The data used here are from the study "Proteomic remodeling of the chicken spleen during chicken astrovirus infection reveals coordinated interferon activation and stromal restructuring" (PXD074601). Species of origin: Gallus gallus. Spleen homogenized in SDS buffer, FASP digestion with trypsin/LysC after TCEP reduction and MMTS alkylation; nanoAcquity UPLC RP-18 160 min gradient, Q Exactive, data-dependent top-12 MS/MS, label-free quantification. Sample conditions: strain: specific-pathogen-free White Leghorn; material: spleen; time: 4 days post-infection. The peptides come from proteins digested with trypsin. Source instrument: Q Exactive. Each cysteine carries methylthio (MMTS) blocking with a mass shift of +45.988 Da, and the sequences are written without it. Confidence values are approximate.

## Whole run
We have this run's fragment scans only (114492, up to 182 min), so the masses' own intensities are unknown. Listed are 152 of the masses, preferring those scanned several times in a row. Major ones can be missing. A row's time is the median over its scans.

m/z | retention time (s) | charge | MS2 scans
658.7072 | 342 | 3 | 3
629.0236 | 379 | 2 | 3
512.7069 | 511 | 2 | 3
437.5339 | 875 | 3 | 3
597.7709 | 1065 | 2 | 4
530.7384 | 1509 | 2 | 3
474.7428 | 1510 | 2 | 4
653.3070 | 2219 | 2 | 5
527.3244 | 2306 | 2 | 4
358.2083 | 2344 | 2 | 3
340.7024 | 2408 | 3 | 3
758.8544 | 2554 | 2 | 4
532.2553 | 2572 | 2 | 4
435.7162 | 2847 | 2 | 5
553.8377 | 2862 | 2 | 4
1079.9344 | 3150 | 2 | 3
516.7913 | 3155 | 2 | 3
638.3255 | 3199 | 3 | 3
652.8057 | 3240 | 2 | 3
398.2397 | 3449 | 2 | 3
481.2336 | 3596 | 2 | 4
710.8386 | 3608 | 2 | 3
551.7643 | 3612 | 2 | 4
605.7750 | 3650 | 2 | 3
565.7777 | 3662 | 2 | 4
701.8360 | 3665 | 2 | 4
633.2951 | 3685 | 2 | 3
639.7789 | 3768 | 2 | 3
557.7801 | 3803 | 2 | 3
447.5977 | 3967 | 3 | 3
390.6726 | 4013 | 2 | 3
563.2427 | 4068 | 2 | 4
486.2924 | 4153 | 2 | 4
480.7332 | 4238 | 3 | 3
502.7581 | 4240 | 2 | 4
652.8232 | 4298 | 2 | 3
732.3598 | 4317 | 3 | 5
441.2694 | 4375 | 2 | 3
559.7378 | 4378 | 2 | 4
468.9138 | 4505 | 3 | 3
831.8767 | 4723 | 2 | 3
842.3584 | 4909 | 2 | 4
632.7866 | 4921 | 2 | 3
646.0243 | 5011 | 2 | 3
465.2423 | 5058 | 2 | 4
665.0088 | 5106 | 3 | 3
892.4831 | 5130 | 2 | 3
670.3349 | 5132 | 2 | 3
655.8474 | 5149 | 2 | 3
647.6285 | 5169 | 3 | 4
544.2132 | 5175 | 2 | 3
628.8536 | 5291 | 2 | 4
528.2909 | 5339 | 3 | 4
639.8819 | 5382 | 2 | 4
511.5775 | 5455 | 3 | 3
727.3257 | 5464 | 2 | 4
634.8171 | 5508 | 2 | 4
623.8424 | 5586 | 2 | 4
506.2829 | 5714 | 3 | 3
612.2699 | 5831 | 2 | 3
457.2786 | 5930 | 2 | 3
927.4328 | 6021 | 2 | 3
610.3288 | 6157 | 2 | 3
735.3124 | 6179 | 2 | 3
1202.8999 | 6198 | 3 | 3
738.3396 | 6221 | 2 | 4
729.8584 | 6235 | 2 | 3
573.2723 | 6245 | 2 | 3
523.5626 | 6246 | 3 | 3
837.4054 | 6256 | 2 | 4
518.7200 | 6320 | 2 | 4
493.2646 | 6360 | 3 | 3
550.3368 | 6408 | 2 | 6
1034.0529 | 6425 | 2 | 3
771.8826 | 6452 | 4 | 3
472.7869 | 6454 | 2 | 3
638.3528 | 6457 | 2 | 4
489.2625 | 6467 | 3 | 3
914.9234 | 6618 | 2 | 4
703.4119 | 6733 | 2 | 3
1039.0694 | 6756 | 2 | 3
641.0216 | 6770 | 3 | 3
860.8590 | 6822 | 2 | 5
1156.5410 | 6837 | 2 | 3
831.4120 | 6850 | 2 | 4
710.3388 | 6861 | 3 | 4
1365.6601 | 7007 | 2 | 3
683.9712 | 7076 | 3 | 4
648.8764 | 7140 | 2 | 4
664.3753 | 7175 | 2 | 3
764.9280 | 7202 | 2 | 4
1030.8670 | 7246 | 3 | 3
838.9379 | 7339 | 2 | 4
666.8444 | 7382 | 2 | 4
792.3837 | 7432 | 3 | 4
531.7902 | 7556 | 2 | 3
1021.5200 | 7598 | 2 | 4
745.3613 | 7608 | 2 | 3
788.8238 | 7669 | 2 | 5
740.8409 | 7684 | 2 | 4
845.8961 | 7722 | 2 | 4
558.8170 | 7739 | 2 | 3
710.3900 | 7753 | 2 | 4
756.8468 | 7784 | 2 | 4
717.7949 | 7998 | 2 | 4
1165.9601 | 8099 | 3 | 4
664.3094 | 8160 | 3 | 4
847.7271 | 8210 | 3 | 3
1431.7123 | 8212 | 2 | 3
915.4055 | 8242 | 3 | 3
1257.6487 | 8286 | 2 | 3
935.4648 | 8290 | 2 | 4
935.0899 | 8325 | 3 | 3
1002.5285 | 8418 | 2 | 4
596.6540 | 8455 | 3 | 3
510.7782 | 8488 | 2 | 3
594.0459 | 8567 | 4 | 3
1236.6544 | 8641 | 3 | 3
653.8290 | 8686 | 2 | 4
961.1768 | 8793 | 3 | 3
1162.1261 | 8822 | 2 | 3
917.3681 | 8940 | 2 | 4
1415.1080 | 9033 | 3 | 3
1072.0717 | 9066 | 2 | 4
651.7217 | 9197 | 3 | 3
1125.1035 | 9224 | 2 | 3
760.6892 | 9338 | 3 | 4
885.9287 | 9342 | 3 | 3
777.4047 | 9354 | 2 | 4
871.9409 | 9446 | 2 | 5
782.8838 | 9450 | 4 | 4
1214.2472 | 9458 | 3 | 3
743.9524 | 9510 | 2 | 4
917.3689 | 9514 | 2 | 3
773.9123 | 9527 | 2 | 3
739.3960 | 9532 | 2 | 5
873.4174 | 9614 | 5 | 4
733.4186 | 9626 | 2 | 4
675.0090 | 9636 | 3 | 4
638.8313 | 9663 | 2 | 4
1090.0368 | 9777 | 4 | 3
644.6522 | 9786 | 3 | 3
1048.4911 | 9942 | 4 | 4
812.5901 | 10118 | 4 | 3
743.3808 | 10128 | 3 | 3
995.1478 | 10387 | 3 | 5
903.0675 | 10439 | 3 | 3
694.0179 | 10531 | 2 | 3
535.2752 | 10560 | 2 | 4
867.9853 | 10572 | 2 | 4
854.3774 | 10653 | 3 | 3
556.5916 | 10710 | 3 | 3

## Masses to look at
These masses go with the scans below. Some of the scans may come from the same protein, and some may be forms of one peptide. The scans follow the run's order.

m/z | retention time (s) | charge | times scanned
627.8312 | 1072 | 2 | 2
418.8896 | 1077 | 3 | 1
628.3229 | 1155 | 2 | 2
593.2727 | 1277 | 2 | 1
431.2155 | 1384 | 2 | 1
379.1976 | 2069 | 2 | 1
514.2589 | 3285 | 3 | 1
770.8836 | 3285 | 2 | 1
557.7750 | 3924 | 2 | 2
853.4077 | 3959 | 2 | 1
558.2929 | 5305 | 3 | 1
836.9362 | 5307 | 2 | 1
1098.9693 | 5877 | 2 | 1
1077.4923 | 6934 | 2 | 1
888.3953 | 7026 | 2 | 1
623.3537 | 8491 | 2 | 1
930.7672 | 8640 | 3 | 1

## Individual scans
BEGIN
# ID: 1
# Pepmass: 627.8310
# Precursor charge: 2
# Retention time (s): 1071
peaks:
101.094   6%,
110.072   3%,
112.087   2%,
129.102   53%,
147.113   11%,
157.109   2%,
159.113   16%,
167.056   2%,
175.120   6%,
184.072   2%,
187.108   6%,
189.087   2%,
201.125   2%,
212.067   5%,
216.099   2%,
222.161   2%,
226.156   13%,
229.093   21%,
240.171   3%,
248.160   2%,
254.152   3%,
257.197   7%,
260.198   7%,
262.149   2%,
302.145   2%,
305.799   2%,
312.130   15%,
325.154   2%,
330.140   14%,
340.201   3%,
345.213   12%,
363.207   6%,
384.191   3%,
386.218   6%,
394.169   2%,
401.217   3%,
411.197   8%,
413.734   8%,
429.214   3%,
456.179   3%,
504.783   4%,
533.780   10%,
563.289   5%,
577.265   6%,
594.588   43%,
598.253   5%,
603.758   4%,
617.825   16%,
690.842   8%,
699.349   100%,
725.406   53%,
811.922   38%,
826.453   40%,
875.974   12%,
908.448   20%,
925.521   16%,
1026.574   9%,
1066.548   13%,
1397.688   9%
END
Proposed peptide: NNTVTPGGKPNR
Chance of being right: 0.99
Source protein: Large ribosomal subunit protein eL33 (RPL35A, A0A8V0YS29)
Ions assigned: Imm-R-NH3 = 112.087, y1-H2O = 157.109, y1 = 175.120, b2-NH3 = 212.067, b2 = 229.093, a3 = 302.145, b3-H2O = 312.130, b3 = 330.140, int KPN = 340.201, y7++ = 363.207, y3 = 386.218, a4 = 401.217, b4-H2O = 411.197, y8++ = 413.734, b4 = 429.214, y10-H2O++ = 504.783, y7 = 725.406, y8 = 826.453, y9 = 925.521, y10 = 1026.574

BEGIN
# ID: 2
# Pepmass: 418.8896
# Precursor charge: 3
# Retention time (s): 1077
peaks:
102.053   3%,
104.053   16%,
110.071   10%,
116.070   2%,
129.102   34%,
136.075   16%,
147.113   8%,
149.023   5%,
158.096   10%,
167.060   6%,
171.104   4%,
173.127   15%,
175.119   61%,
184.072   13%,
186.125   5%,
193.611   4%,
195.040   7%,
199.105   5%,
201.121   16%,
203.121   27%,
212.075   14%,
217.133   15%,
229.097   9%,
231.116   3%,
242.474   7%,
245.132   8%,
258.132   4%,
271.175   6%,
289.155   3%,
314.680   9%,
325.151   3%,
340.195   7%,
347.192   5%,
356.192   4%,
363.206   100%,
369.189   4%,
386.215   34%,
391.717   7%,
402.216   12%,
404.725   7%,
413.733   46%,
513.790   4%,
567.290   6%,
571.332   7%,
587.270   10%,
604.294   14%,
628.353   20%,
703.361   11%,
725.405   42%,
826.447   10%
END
The same neutral mass as scan 1, in a different charge state and at about the same time. Recurring here: that scan's b2, y1, y3, y7, y7++, y8 and y8++.
Proposed peptide: NNTVTPGGKPNR
Chance of being right: 0.99
Source protein: Large ribosomal subunit protein eL33 (RPL35A, A0A8V0YS29)
Ions assigned: y1 = 175.119, int GK = 186.125, y3++ = 193.611, b2 = 229.097, y6++ = 314.680, y7++ = 363.206, y3-NH3 = 369.189, y3 = 386.215, y8-H2O++ = 404.725, y8++ = 413.733, y10++ = 513.790, y5 = 571.332, y6 = 628.353, y7 = 725.405, y8 = 826.447

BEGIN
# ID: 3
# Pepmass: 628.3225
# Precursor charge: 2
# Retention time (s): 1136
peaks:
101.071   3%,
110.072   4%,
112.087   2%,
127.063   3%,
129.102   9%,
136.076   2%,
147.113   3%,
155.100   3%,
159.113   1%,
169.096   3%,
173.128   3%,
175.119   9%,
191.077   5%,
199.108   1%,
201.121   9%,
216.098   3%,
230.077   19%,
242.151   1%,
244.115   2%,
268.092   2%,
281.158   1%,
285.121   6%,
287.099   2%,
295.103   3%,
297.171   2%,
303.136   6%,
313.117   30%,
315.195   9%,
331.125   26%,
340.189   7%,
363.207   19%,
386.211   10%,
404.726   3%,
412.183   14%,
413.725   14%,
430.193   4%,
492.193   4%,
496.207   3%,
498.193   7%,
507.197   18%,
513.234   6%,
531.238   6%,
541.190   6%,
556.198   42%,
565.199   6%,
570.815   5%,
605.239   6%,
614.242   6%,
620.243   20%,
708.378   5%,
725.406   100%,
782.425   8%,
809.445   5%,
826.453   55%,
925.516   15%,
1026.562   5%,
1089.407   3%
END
Compared with scan 1, the neutral mass is about 0.98 Da heavier. The peaks in common include scan 1's y1, y3, y7, y7++, y8, y8++, y9 and y10. Shifted by that mass: that scan's b2 to 230.077, b3 to 331.125, b4 to 430.193.
Proposed peptide: N(deam)NTVTPGGKPNR
Chance of being right: 0.95
Other contenders: NN(deam)TVTPGGKPNR, 0.05
Source protein: Large ribosomal subunit protein eL33 (RPL35A, A0A8V0YS29)
Ions assigned under the best match: Imm-R-NH3 = 112.087, int TV-CO = 173.128, y1 = 175.119, int TP = 199.108, int TV = 201.121, int NT = 216.098, b2 = 230.077, b3-H2O = 313.117, b3 = 331.125, y7++ = 363.207, y3 = 386.211, y8-H2O++ = 404.726, b4-H2O = 412.183, y8++ = 413.725, b4 = 430.193, b5-H2O = 513.234, b5 = 531.238, y11++ = 570.815, y7-NH3 = 708.378, y7 = 725.406, y8 = 826.453, y9 = 925.516, y10 = 1026.562

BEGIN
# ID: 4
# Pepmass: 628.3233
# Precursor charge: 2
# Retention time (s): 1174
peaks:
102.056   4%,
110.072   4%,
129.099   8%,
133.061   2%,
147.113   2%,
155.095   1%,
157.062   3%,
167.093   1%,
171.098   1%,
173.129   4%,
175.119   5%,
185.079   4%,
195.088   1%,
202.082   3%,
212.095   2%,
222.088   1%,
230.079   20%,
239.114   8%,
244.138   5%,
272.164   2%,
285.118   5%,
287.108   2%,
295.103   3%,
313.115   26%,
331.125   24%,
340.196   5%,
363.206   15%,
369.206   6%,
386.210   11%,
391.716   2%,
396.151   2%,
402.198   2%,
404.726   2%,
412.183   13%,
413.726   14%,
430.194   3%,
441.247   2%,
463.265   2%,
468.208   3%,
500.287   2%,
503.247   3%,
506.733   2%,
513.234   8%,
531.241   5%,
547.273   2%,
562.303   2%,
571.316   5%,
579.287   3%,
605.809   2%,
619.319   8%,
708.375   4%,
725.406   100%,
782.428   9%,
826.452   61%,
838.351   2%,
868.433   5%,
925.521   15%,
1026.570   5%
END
Same precursor as scan 3. Recurring here: that scan's b5, y1, y7, y7++, y8, y8++, y9 and y10.
Proposed peptide: N(deam)NTVTPGGKPNR
Chance of being right: 0.80
Other contenders: NN(deam)TVTPGGKPNR, 0.20
Source protein: Large ribosomal subunit protein eL33 (RPL35A, A0A8V0YS29)
Ions assigned under the best match: y1 = 175.119, a2 = 202.082, b2 = 230.079, b3-H2O = 313.115, b3 = 331.125, int KPN = 340.196, y7++ = 363.206, a4 = 402.198, y8-H2O++ = 404.726, b4-H2O = 412.183, y8++ = 413.726, b4 = 430.194, y9++ = 463.265, a5 = 503.247, b5-H2O = 513.234, b5 = 531.241, prec-H2O++ = 619.319, y7-NH3 = 708.375, y7 = 725.406, y8 = 826.452, y9 = 925.521, y10 = 1026.570

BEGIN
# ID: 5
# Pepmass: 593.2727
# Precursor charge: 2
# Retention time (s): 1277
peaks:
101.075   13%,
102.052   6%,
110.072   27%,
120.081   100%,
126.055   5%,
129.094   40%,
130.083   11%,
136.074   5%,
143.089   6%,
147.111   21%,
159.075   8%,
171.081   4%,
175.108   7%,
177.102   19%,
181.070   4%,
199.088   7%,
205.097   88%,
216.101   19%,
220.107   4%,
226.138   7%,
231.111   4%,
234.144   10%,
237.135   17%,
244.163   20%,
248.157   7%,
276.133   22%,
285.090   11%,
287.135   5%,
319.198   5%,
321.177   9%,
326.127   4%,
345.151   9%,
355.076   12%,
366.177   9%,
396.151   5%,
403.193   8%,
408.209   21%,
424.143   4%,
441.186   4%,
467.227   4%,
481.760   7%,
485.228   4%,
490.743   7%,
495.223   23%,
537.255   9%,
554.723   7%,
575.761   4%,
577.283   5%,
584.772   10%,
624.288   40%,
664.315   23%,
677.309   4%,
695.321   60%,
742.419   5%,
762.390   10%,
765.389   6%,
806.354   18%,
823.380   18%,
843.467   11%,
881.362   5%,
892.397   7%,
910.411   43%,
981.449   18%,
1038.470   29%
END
Proposed peptide: FGASQASESSSK
Chance of being right: 0.99
Source protein: Protein phosphatase 6 regulatory subunit 2 (PPP6R2, A0A8V0XL34)
Ions assigned: Imm-F = 120.081, y1 = 147.111, int AS = 159.075, a2 = 177.102, b2 = 205.097, y2 = 234.144, b3 = 276.133, int ASQ = 287.135, y3 = 321.177, y4 = 408.209, y5 = 537.255, y6 = 624.288, y7-H2O = 677.309, y7 = 695.321, y8-NH3 = 806.354, y8 = 823.380, y9-H2O = 892.397, y9 = 910.411, y10 = 981.449, y11 = 1038.470

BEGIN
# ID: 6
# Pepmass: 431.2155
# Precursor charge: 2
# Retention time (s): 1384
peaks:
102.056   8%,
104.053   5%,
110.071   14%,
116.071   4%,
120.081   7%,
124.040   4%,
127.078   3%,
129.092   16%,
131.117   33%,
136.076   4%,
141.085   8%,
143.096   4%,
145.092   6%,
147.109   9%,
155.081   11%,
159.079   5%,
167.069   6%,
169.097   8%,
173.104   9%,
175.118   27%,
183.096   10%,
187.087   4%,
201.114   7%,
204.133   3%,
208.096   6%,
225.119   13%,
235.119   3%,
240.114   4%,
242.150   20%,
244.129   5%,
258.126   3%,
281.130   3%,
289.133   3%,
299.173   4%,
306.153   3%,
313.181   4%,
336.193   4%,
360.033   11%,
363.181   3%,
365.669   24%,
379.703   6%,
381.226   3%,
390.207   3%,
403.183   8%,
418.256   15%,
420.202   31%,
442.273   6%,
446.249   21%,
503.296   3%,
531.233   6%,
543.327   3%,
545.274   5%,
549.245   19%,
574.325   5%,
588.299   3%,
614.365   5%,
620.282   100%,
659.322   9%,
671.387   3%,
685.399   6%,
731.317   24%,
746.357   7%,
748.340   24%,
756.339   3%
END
Proposed peptide: IQAEGGMR
Chance of being right: 0.99
Source protein: Protein phosphatase 6 regulatory subunit 2 (PPP6R2, A0A8V0XL34)
Ions assigned: Imm-E = 102.056, Imm-M = 104.053, y1 = 175.118, b2 = 242.150, y2-NH3 = 289.133, y3 = 363.181, y7-H2O++ = 365.669, y4 = 420.202, y5-H2O = 531.233, y5 = 549.245, y6 = 620.282, y7-NH3 = 731.317, y7 = 748.340

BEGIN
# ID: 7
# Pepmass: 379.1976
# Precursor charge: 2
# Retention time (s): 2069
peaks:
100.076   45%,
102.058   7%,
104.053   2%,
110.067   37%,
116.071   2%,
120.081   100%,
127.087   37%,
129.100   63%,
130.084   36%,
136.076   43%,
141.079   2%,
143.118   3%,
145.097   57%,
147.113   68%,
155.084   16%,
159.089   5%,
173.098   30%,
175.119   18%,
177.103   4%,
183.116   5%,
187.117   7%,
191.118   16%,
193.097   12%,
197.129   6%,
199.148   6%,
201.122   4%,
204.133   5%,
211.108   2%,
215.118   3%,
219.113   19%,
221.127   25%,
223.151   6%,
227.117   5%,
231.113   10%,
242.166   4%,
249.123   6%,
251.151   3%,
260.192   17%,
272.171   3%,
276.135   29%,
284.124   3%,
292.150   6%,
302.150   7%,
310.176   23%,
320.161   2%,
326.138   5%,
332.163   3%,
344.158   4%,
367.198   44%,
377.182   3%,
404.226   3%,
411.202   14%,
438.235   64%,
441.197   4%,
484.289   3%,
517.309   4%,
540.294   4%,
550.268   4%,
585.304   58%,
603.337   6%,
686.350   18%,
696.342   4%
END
Proposed peptide: ATFAGYK
Chance of being right: 0.99
Source protein: Large ribosomal subunit protein eL33 (RPL35A, A0A8V0YS29)
Ions assigned: Imm-F = 120.081, y1-NH3 = 130.084, Imm-Y = 136.076, a2 = 145.097, y1 = 147.113, b2-H2O = 155.084, int FA-CO = 191.118, y4-NH3++ = 211.108, int FA = 219.113, int TF-CO = 221.127, int TF-H2O = 231.113, int TF = 249.123, int FAG = 276.135, b3-H2O = 302.150, y2 = 310.176, b3 = 320.161, y3 = 367.198, int TFAG = 377.182, y4 = 438.235, y5 = 585.304, y6 = 686.350

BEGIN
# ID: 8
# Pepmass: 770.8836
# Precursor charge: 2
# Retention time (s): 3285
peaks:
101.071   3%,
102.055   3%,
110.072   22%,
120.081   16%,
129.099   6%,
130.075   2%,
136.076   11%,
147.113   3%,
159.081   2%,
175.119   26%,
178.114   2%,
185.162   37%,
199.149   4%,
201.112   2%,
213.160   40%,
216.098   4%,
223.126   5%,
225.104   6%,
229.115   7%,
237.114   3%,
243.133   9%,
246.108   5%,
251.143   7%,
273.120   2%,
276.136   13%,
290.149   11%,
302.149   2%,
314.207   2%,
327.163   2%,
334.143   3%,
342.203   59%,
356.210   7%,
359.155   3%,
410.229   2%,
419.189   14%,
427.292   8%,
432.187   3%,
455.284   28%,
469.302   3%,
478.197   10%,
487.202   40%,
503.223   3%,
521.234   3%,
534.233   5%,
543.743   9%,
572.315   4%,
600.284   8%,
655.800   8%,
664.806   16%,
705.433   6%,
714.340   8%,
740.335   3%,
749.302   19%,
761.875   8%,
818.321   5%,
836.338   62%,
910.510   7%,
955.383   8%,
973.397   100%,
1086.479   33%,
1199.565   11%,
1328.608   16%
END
Proposed peptide: LVELIHSSQDEDR
Chance of being right: 0.99
Source protein: Protein phosphatase 6 regulatory subunit 2 (PPP6R2, A0A8V0XL34)
Ions assigned: Imm-Q = 101.071, Imm-E = 102.055, Imm-H = 110.072, y1 = 175.119, a2 = 185.162, b2 = 213.160, int SQ = 216.098, int EL = 243.133, y2-NH3 = 273.120, y2 = 290.149, a3 = 314.207, b3 = 342.203, y3 = 419.189, a4 = 427.292, b4 = 455.284, y8-H2O++ = 478.197, y8++ = 487.202, y9++ = 543.743, y10++ = 600.284, y11-H2O++ = 655.800, y11++ = 664.806, b6 = 705.433, y12++ = 714.340, y6 = 749.302, prec-H2O++ = 761.875, y7-H2O = 818.321, y7 = 836.338, y8-H2O = 955.383, y8 = 973.397, y9 = 1086.479, y10 = 1199.565, y11 = 1328.608

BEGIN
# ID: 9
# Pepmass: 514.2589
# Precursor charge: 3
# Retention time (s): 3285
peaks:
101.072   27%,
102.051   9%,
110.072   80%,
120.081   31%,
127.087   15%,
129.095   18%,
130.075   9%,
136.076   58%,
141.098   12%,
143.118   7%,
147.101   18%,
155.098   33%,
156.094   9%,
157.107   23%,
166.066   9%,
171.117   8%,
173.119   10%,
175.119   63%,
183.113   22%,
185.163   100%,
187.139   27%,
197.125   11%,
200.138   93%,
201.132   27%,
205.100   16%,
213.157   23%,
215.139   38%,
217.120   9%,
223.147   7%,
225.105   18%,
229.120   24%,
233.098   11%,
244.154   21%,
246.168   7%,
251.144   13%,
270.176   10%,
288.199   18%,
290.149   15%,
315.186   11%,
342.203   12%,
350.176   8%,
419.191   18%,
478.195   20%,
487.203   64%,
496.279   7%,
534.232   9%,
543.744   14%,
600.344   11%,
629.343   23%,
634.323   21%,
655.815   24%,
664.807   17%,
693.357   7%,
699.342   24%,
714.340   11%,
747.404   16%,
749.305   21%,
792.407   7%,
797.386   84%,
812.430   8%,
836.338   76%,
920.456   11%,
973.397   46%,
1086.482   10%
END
The same neutral mass as scan 8, at another charge and at about the same time. Shared peaks include scan 8's y6, y7, y8, y8++, y9, y9++, y11++ and y12++.
Proposed peptide: LVELIHSSQDEDR
Chance of being right: 0.99
Source protein: Protein phosphatase 6 regulatory subunit 2 (PPP6R2, A0A8V0XL34)
Ions assigned: Imm-Q = 101.072, Imm-H = 110.072, y1-H2O = 157.107, y1 = 175.119, a2 = 185.163, b2 = 213.157, int VE = 229.120, y2 = 290.149, b3 = 342.203, y3 = 419.191, y8-H2O++ = 478.195, y8++ = 487.203, y9++ = 543.744, y11++ = 664.807, y12++ = 714.340, y6 = 749.305, y7 = 836.338, y8 = 973.397, y9 = 1086.482

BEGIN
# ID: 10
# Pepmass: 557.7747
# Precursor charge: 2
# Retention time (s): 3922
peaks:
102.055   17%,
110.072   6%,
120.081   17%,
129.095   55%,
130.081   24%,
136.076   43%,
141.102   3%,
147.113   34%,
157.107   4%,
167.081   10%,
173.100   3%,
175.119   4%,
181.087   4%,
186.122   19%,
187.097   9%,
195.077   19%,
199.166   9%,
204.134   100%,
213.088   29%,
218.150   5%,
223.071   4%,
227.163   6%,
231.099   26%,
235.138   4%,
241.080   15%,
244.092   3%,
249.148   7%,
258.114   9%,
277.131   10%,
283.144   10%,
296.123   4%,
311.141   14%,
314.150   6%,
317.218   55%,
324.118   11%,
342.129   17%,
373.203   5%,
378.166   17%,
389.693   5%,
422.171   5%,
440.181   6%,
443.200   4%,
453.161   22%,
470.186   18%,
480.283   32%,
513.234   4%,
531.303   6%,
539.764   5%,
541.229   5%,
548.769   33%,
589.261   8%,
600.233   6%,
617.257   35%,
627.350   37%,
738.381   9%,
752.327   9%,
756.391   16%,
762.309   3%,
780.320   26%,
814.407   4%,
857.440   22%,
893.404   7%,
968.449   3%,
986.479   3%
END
Proposed peptide: QETEFYLGK
Chance of being right: 0.99
Source protein: Large ribosomal subunit protein eL33 (RPL35A, A0A8V0YS29)
Ions assigned: Imm-E = 102.055, Imm-F = 120.081, Imm-Y = 136.076, y1 = 147.113, y2-H2O = 186.122, y2 = 204.134, int ET-H2O = 213.088, int ET = 231.099, b2-NH3 = 241.080, int FY-CO = 283.144, int FY = 311.141, y3 = 317.218, b3-NH3 = 342.129, int TEF = 378.166, int EFY-H2O = 422.171, int EFY = 440.181, b4-H2O = 470.186, y4 = 480.283, int TEFY = 541.229, prec-H2O++ = 548.769, b5-H2O = 617.257, y5 = 627.350, y6-H2O = 738.381, y6 = 756.391, b6-H2O = 780.320, y7 = 857.440, b7-H2O = 893.404, y8 = 986.479

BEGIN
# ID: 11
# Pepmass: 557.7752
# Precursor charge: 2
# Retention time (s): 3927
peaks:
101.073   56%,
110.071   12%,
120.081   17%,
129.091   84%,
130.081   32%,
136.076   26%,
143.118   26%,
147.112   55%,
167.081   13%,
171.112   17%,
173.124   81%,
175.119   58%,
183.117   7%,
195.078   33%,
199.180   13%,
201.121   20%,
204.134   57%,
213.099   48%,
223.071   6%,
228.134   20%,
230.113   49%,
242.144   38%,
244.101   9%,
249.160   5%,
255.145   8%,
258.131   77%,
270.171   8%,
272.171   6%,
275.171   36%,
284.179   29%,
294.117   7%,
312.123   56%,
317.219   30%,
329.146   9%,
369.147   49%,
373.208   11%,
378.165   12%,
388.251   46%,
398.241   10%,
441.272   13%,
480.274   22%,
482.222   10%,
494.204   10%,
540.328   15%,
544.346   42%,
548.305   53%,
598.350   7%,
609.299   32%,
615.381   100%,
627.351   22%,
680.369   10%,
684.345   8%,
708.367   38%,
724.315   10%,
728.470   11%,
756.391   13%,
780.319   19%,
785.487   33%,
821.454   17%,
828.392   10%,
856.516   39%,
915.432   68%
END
Same precursor as scan 10 and at about the same time. Shared peaks include scan 10's y1, y2, y3, y5 and y6.
Proposed peptide: QETEFYLGK
Chance of being right: 0.99
Source protein: Large ribosomal subunit protein eL33 (RPL35A, A0A8V0YS29)
Ions assigned: a1 = 101.073, Imm-F = 120.081, Imm-Y = 136.076, y1 = 147.112, y2 = 204.134, a2 = 230.113, y3 = 317.219, int TEF = 378.165, y5 = 627.351, y6 = 756.391, b6-H2O = 780.319

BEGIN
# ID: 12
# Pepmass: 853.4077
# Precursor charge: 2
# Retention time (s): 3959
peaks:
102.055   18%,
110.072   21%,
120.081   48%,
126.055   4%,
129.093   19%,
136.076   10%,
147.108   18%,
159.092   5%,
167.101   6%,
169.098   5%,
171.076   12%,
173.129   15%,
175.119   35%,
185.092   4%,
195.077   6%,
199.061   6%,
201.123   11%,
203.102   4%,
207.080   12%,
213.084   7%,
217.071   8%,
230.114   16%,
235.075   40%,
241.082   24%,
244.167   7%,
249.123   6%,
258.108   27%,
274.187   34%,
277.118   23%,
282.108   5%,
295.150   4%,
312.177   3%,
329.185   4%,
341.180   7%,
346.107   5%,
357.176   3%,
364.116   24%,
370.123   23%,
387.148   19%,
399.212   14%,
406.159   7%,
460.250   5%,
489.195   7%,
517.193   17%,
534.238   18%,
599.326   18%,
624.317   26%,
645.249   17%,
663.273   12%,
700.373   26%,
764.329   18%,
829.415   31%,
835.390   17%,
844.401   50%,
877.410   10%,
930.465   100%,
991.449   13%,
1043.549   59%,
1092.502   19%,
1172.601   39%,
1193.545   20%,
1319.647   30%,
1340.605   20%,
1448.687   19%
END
Proposed peptide: QEEFEITETTVSHR
Chance of being right: 0.99
Source protein: Myeloid derived growth factor (MYDGF, A0A8V1AJT2)
Ions assigned: Imm-E = 102.055, Imm-H = 110.072, Imm-F = 120.081, int TV-CO = 173.129, y1 = 175.119, int TT-H2O = 185.092, int TV = 201.123, int TT = 203.102, a2 = 230.114, b2-NH3 = 241.082, int EF-CO = 249.123, b2 = 258.108, int EF = 277.118, y2-NH3 = 295.150, y2 = 312.177, b3-NH3 = 370.123, b3 = 387.148, y3 = 399.212, int EEF = 406.159, b4-NH3 = 517.193, y5 = 599.326, b5-H2O = 645.249, y6 = 700.373, y7 = 829.415, prec-H2O++ = 844.401, y8 = 930.465, y9 = 1043.549, y10 = 1172.601, y11 = 1319.647, y12 = 1448.687

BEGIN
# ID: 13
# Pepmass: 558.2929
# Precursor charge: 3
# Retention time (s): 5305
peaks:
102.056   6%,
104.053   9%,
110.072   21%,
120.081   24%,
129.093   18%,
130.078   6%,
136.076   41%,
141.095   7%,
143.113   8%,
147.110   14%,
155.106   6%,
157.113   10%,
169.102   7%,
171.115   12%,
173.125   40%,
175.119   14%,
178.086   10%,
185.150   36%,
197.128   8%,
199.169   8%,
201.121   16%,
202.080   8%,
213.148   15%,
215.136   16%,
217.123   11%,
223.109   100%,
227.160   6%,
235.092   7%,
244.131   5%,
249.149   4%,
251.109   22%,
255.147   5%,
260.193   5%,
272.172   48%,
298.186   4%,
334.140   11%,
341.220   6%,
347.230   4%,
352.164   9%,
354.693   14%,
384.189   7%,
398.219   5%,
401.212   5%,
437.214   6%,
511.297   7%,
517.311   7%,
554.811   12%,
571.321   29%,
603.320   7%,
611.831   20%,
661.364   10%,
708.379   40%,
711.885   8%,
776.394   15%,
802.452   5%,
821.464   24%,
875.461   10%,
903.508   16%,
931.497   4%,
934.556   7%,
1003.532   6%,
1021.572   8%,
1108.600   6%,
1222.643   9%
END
Proposed peptide: SYTVNSSILHGIEPR
Chance of being right: 0.99
Source protein: Protein phosphatase 6 regulatory subunit 2 (PPP6R2, A0A8V0XL34)
Ions assigned: Imm-E = 102.056, Imm-H = 110.072, Imm-Y = 136.076, y1 = 175.119, a2 = 223.109, y2-NH3 = 255.147, y2 = 272.172, b3-H2O = 334.140, y6++ = 354.693, y3-NH3 = 384.189, y3 = 401.212, int HGIE = 437.214, y9++ = 511.297, y10++ = 554.811, y5 = 571.321, y11-NH3++ = 603.320, y11++ = 611.831, y12++ = 661.364, y6 = 708.379, y13++ = 711.885, y7 = 821.464, y8 = 934.556, y9 = 1021.572, y10 = 1108.600, y11 = 1222.643

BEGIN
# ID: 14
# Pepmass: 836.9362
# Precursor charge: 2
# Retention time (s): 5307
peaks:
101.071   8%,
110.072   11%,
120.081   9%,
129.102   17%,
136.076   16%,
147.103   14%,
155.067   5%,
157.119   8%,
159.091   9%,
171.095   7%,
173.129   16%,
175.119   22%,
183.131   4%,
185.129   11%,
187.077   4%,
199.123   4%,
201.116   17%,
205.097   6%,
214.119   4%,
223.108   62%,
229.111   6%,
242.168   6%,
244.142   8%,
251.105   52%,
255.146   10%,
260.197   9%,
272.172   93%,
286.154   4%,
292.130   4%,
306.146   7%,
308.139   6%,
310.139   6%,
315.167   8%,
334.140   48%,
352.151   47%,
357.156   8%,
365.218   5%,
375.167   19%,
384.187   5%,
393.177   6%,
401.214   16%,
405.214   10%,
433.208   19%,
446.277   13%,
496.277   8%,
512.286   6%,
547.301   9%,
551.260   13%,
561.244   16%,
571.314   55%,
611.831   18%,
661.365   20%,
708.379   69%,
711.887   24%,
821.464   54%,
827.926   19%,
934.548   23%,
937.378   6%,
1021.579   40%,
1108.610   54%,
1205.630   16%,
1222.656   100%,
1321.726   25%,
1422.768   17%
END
Same neutral mass as scan 13, in a different charge state and at about the same time. The peaks in common include scan 13's y7, y8, y9, y10, y11, y11++, y12++ and y13++.
Proposed peptide: SYTVNSSILHGIEPR
Chance of being right: 0.99
Source protein: Protein phosphatase 6 regulatory subunit 2 (PPP6R2, A0A8V0XL34)
Ions assigned: Imm-H = 110.072, Imm-Y = 136.076, y1 = 175.119, int VN = 214.119, a2 = 223.108, b2 = 251.105, y2-NH3 = 255.146, y2 = 272.172, int TVN = 315.167, b3-H2O = 334.140, b3 = 352.151, y3-NH3 = 384.187, y3 = 401.214, b4-H2O = 433.208, y5 = 571.314, y11++ = 611.831, y12++ = 661.365, y6 = 708.379, y13++ = 711.887, y7 = 821.464, prec-H2O++ = 827.926, y8 = 934.548, y9 = 1021.579, y10 = 1108.610, y11-NH3 = 1205.630, y11 = 1222.656, y12 = 1321.726, y13 = 1422.768

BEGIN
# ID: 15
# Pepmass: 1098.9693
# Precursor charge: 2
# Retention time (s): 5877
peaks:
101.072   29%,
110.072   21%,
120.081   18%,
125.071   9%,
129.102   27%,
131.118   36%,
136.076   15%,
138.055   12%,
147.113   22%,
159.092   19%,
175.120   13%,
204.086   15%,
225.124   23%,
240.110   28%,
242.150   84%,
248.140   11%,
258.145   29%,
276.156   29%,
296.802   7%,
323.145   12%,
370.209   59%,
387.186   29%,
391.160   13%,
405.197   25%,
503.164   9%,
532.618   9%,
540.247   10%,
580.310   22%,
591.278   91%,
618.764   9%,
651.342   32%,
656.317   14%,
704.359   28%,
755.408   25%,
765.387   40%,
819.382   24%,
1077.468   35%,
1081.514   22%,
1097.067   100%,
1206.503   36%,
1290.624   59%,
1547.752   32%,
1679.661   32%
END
Proposed peptide: IQQFDDNEEEEDIWEEK at M+1
Chance of being right: 0.99
Source protein: Protein phosphatase 6 regulatory subunit 2 (PPP6R2, A0A8V0XL34)
Ions assigned: Imm-Q = 101.072, Imm-F = 120.081, y1-H2O = 129.102, y1 = 147.113, Imm-W = 159.092, b2-NH3 = 225.124, b2 = 242.150, y2-H2O = 258.145, y2 = 276.156, b3 = 370.209, y3-H2O = 387.186, int QFD = 391.160, y3 = 405.197, int EEED = 503.164, y4 = 591.278, y5 = 704.359, y6 = 819.382, y8 = 1077.468, y9 = 1206.503, y13 = 1679.661

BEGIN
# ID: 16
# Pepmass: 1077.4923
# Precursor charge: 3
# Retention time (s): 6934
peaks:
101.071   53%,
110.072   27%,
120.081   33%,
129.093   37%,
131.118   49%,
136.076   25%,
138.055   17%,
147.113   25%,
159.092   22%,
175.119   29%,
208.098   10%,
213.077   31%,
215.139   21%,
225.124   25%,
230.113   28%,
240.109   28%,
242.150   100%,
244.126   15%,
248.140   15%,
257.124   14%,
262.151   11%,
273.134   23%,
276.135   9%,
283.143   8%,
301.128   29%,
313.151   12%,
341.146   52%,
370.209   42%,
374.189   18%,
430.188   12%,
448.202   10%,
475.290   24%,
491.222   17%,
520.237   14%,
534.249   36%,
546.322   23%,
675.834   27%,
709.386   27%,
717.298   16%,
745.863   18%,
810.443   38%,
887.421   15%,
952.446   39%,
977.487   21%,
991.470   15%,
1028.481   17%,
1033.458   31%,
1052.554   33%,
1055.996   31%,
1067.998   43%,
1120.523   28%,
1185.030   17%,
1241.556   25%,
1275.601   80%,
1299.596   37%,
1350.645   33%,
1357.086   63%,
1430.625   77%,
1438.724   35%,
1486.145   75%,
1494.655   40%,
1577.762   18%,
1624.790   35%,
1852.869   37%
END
Proposed peptide: IQQFDDNEEEEDIWEEKEITYATQVK at M+1
Chance of being right: 0.99
Source protein: Protein phosphatase 6 regulatory subunit 2 (PPP6R2, A0A8V0XL34)
Ions assigned: Imm-Q = 101.071, Imm-F = 120.081, Imm-Y = 136.076, y1 = 147.113, Imm-W = 159.092, int IT = 215.139, b2-NH3 = 225.124, int TQ = 230.113, b2 = 242.150, int QQ = 257.124, b3 = 370.209, y4 = 475.290, y5 = 546.322, y6 = 709.386, y7 = 810.443, y16++ = 991.470, y9 = 1052.554, y17++ = 1055.996, y18++ = 1120.523, y19++ = 1185.030, y21++ = 1299.596, y22++ = 1357.086, y23++ = 1430.625, y12 = 1438.724, y24-NH3++ = 1486.145, y24++ = 1494.655, y13 = 1624.790

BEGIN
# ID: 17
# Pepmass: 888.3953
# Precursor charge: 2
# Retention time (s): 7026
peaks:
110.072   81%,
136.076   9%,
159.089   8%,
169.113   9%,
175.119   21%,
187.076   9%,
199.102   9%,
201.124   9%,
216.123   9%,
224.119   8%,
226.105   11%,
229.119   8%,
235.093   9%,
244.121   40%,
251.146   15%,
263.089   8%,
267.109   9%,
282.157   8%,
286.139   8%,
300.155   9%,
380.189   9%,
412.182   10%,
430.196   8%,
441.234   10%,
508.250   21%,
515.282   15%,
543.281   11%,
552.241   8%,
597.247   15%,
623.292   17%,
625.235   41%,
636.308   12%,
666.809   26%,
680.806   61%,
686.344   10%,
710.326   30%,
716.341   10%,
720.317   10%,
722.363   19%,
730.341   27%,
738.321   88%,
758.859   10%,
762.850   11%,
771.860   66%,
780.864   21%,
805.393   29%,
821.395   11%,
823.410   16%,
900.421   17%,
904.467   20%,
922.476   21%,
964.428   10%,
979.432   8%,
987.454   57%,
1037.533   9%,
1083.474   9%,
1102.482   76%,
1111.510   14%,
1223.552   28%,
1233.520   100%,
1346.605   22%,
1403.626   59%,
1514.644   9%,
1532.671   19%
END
Proposed peptide: SGVEGLMDSYTQGFER
Chance of being right: 0.99
Source protein: Protein phosphatase 6 regulatory subunit 2 (PPP6R2, A0A8V0XL34)
Ions assigned: Imm-Y = 136.076, y1 = 175.119, int GVE = 286.139, int EGL = 300.155, b5-H2O = 412.182, b5 = 430.196, y4 = 508.250, a6 = 515.282, b6 = 543.281, y5 = 636.308, y7 = 900.421, y8 = 987.454, y9 = 1102.482, y10 = 1233.520, y11 = 1346.605, y12 = 1403.626, y13 = 1532.671

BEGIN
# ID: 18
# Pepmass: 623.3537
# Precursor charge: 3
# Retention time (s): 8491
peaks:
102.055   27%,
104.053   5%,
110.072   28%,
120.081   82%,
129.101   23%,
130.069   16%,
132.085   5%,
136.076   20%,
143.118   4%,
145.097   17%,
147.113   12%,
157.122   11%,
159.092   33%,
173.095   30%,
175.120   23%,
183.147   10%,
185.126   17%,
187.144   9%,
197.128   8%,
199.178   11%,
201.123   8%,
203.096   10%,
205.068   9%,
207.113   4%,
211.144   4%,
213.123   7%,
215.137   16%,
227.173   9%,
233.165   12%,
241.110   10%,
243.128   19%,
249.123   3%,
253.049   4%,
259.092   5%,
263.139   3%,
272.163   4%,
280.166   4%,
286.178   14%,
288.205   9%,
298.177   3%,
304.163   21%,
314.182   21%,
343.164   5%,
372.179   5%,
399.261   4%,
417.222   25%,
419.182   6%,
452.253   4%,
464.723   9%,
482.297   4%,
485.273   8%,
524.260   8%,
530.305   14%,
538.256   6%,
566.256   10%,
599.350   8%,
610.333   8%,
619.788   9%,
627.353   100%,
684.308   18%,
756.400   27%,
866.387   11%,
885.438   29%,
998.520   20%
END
Proposed peptide: TAILTTIGVLEEPLGNAR
Chance of being right: 0.99
Source protein: Protein phosphatase 6 regulatory subunit 2 (PPP6R2, A0A8V0XL34)
Ions assigned: Imm-E = 102.055, a2 = 145.097, b2 = 173.095, y1 = 175.120, int TIG = 272.163, b3 = 286.178, y6++ = 314.182, int LEE = 372.179, b4 = 399.261, y4 = 417.222, b5-H2O = 482.297, y5 = 530.305, y6-NH3 = 610.333, y6 = 627.353, y7 = 756.400, y8 = 885.438, y9 = 998.520

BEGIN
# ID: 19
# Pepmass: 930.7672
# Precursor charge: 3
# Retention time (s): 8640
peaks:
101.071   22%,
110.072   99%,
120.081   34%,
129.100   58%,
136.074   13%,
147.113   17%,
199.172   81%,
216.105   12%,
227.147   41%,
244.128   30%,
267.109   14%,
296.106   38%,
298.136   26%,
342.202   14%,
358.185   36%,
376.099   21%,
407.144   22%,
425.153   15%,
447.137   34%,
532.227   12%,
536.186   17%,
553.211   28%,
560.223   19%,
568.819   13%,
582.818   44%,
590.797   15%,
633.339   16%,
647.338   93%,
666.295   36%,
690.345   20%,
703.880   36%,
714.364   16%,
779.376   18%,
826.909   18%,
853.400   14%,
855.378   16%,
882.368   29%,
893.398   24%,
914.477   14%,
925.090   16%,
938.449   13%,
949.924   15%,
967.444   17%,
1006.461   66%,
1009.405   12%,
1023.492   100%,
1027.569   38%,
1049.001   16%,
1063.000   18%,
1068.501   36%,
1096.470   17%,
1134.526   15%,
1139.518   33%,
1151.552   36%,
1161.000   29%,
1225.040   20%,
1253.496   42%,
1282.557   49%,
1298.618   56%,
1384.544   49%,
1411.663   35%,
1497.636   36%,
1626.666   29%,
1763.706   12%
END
Proposed peptide: LLDKEDVTLHELMDEDDILQECK
Chance of being right: 0.99
Source protein: Protein phosphatase 6 regulatory subunit 2 (PPP6R2, A0A8V0XL34)
Ions assigned: Imm-Q = 101.071, Imm-H = 110.072, y1 = 147.113, int DK = 244.128, int HE = 267.109, y2 = 296.106, b3 = 342.202, y3-H2O = 407.144, y3 = 425.153, y4-NH3 = 536.186, y4 = 553.211, b10++ = 582.818, b11++ = 647.338, y5 = 666.295, b12++ = 703.880, b6 = 714.364, y6 = 779.376, b14++ = 826.909, y21+++ = 855.378, y14++ = 882.368, b8 = 914.477, prec-NH3+++ = 925.090, b17++ = 1006.461, b9 = 1027.569, b18++ = 1063.000, y18++ = 1096.470, y19++ = 1161.000, y20++ = 1225.040, y10 = 1253.496, y21++ = 1282.557, y11 = 1384.544, y12 = 1497.636, y13 = 1626.666, y14 = 1763.706

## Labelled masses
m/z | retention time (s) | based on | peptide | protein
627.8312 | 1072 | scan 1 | NNTVTPGGKPNR | RPL35A
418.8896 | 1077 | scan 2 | NNTVTPGGKPNR | RPL35A
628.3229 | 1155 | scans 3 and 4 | N(deam)NTVTPGGKPNR (site uncertain) | RPL35A
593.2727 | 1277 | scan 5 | FGASQASESSSK | PPP6R2
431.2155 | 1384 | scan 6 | IQAEGGMR | PPP6R2
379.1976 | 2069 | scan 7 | ATFAGYK | RPL35A
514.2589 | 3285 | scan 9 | LVELIHSSQDEDR | PPP6R2
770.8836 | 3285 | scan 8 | LVELIHSSQDEDR | PPP6R2
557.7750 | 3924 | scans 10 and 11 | QETEFYLGK | RPL35A
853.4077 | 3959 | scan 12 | QEEFEITETTVSHR | MYDGF
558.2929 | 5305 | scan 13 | SYTVNSSILHGIEPR | PPP6R2
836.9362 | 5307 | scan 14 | SYTVNSSILHGIEPR | PPP6R2
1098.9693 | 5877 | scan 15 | IQQFDDNEEEEDIWEEK at M+1 | PPP6R2
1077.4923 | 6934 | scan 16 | IQQFDDNEEEEDIWEEKEITYATQVK at M+1 | PPP6R2
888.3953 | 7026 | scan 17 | SGVEGLMDSYTQGFER | PPP6R2
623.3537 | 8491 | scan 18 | TAILTTIGVLEEPLGNAR | PPP6R2
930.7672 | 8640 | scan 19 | LLDKEDVTLHELMDEDDILQECK | PPP6R2

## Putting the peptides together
- Scans 1, 2, 3, 4, 7, 10 and 11: 3 peptides of Large ribosomal subunit protein eL33 (RPL35A, A0A8V0YS29). These scans cover residues 24-30, 52-60 and 70-81 of its 125 residues.
- Scans 5, 6, 8, 9, 13, 14, 15, 16, 17, 18 and 19: 9 peptides of Protein phosphatase 6 regulatory subunit 2 (PPP6R2, A0A8V0XL34). These scans cover residues 16-38, 195-207, 281-311, 326-343, 464-471, 625-650 and 655-666 of its 937 residues.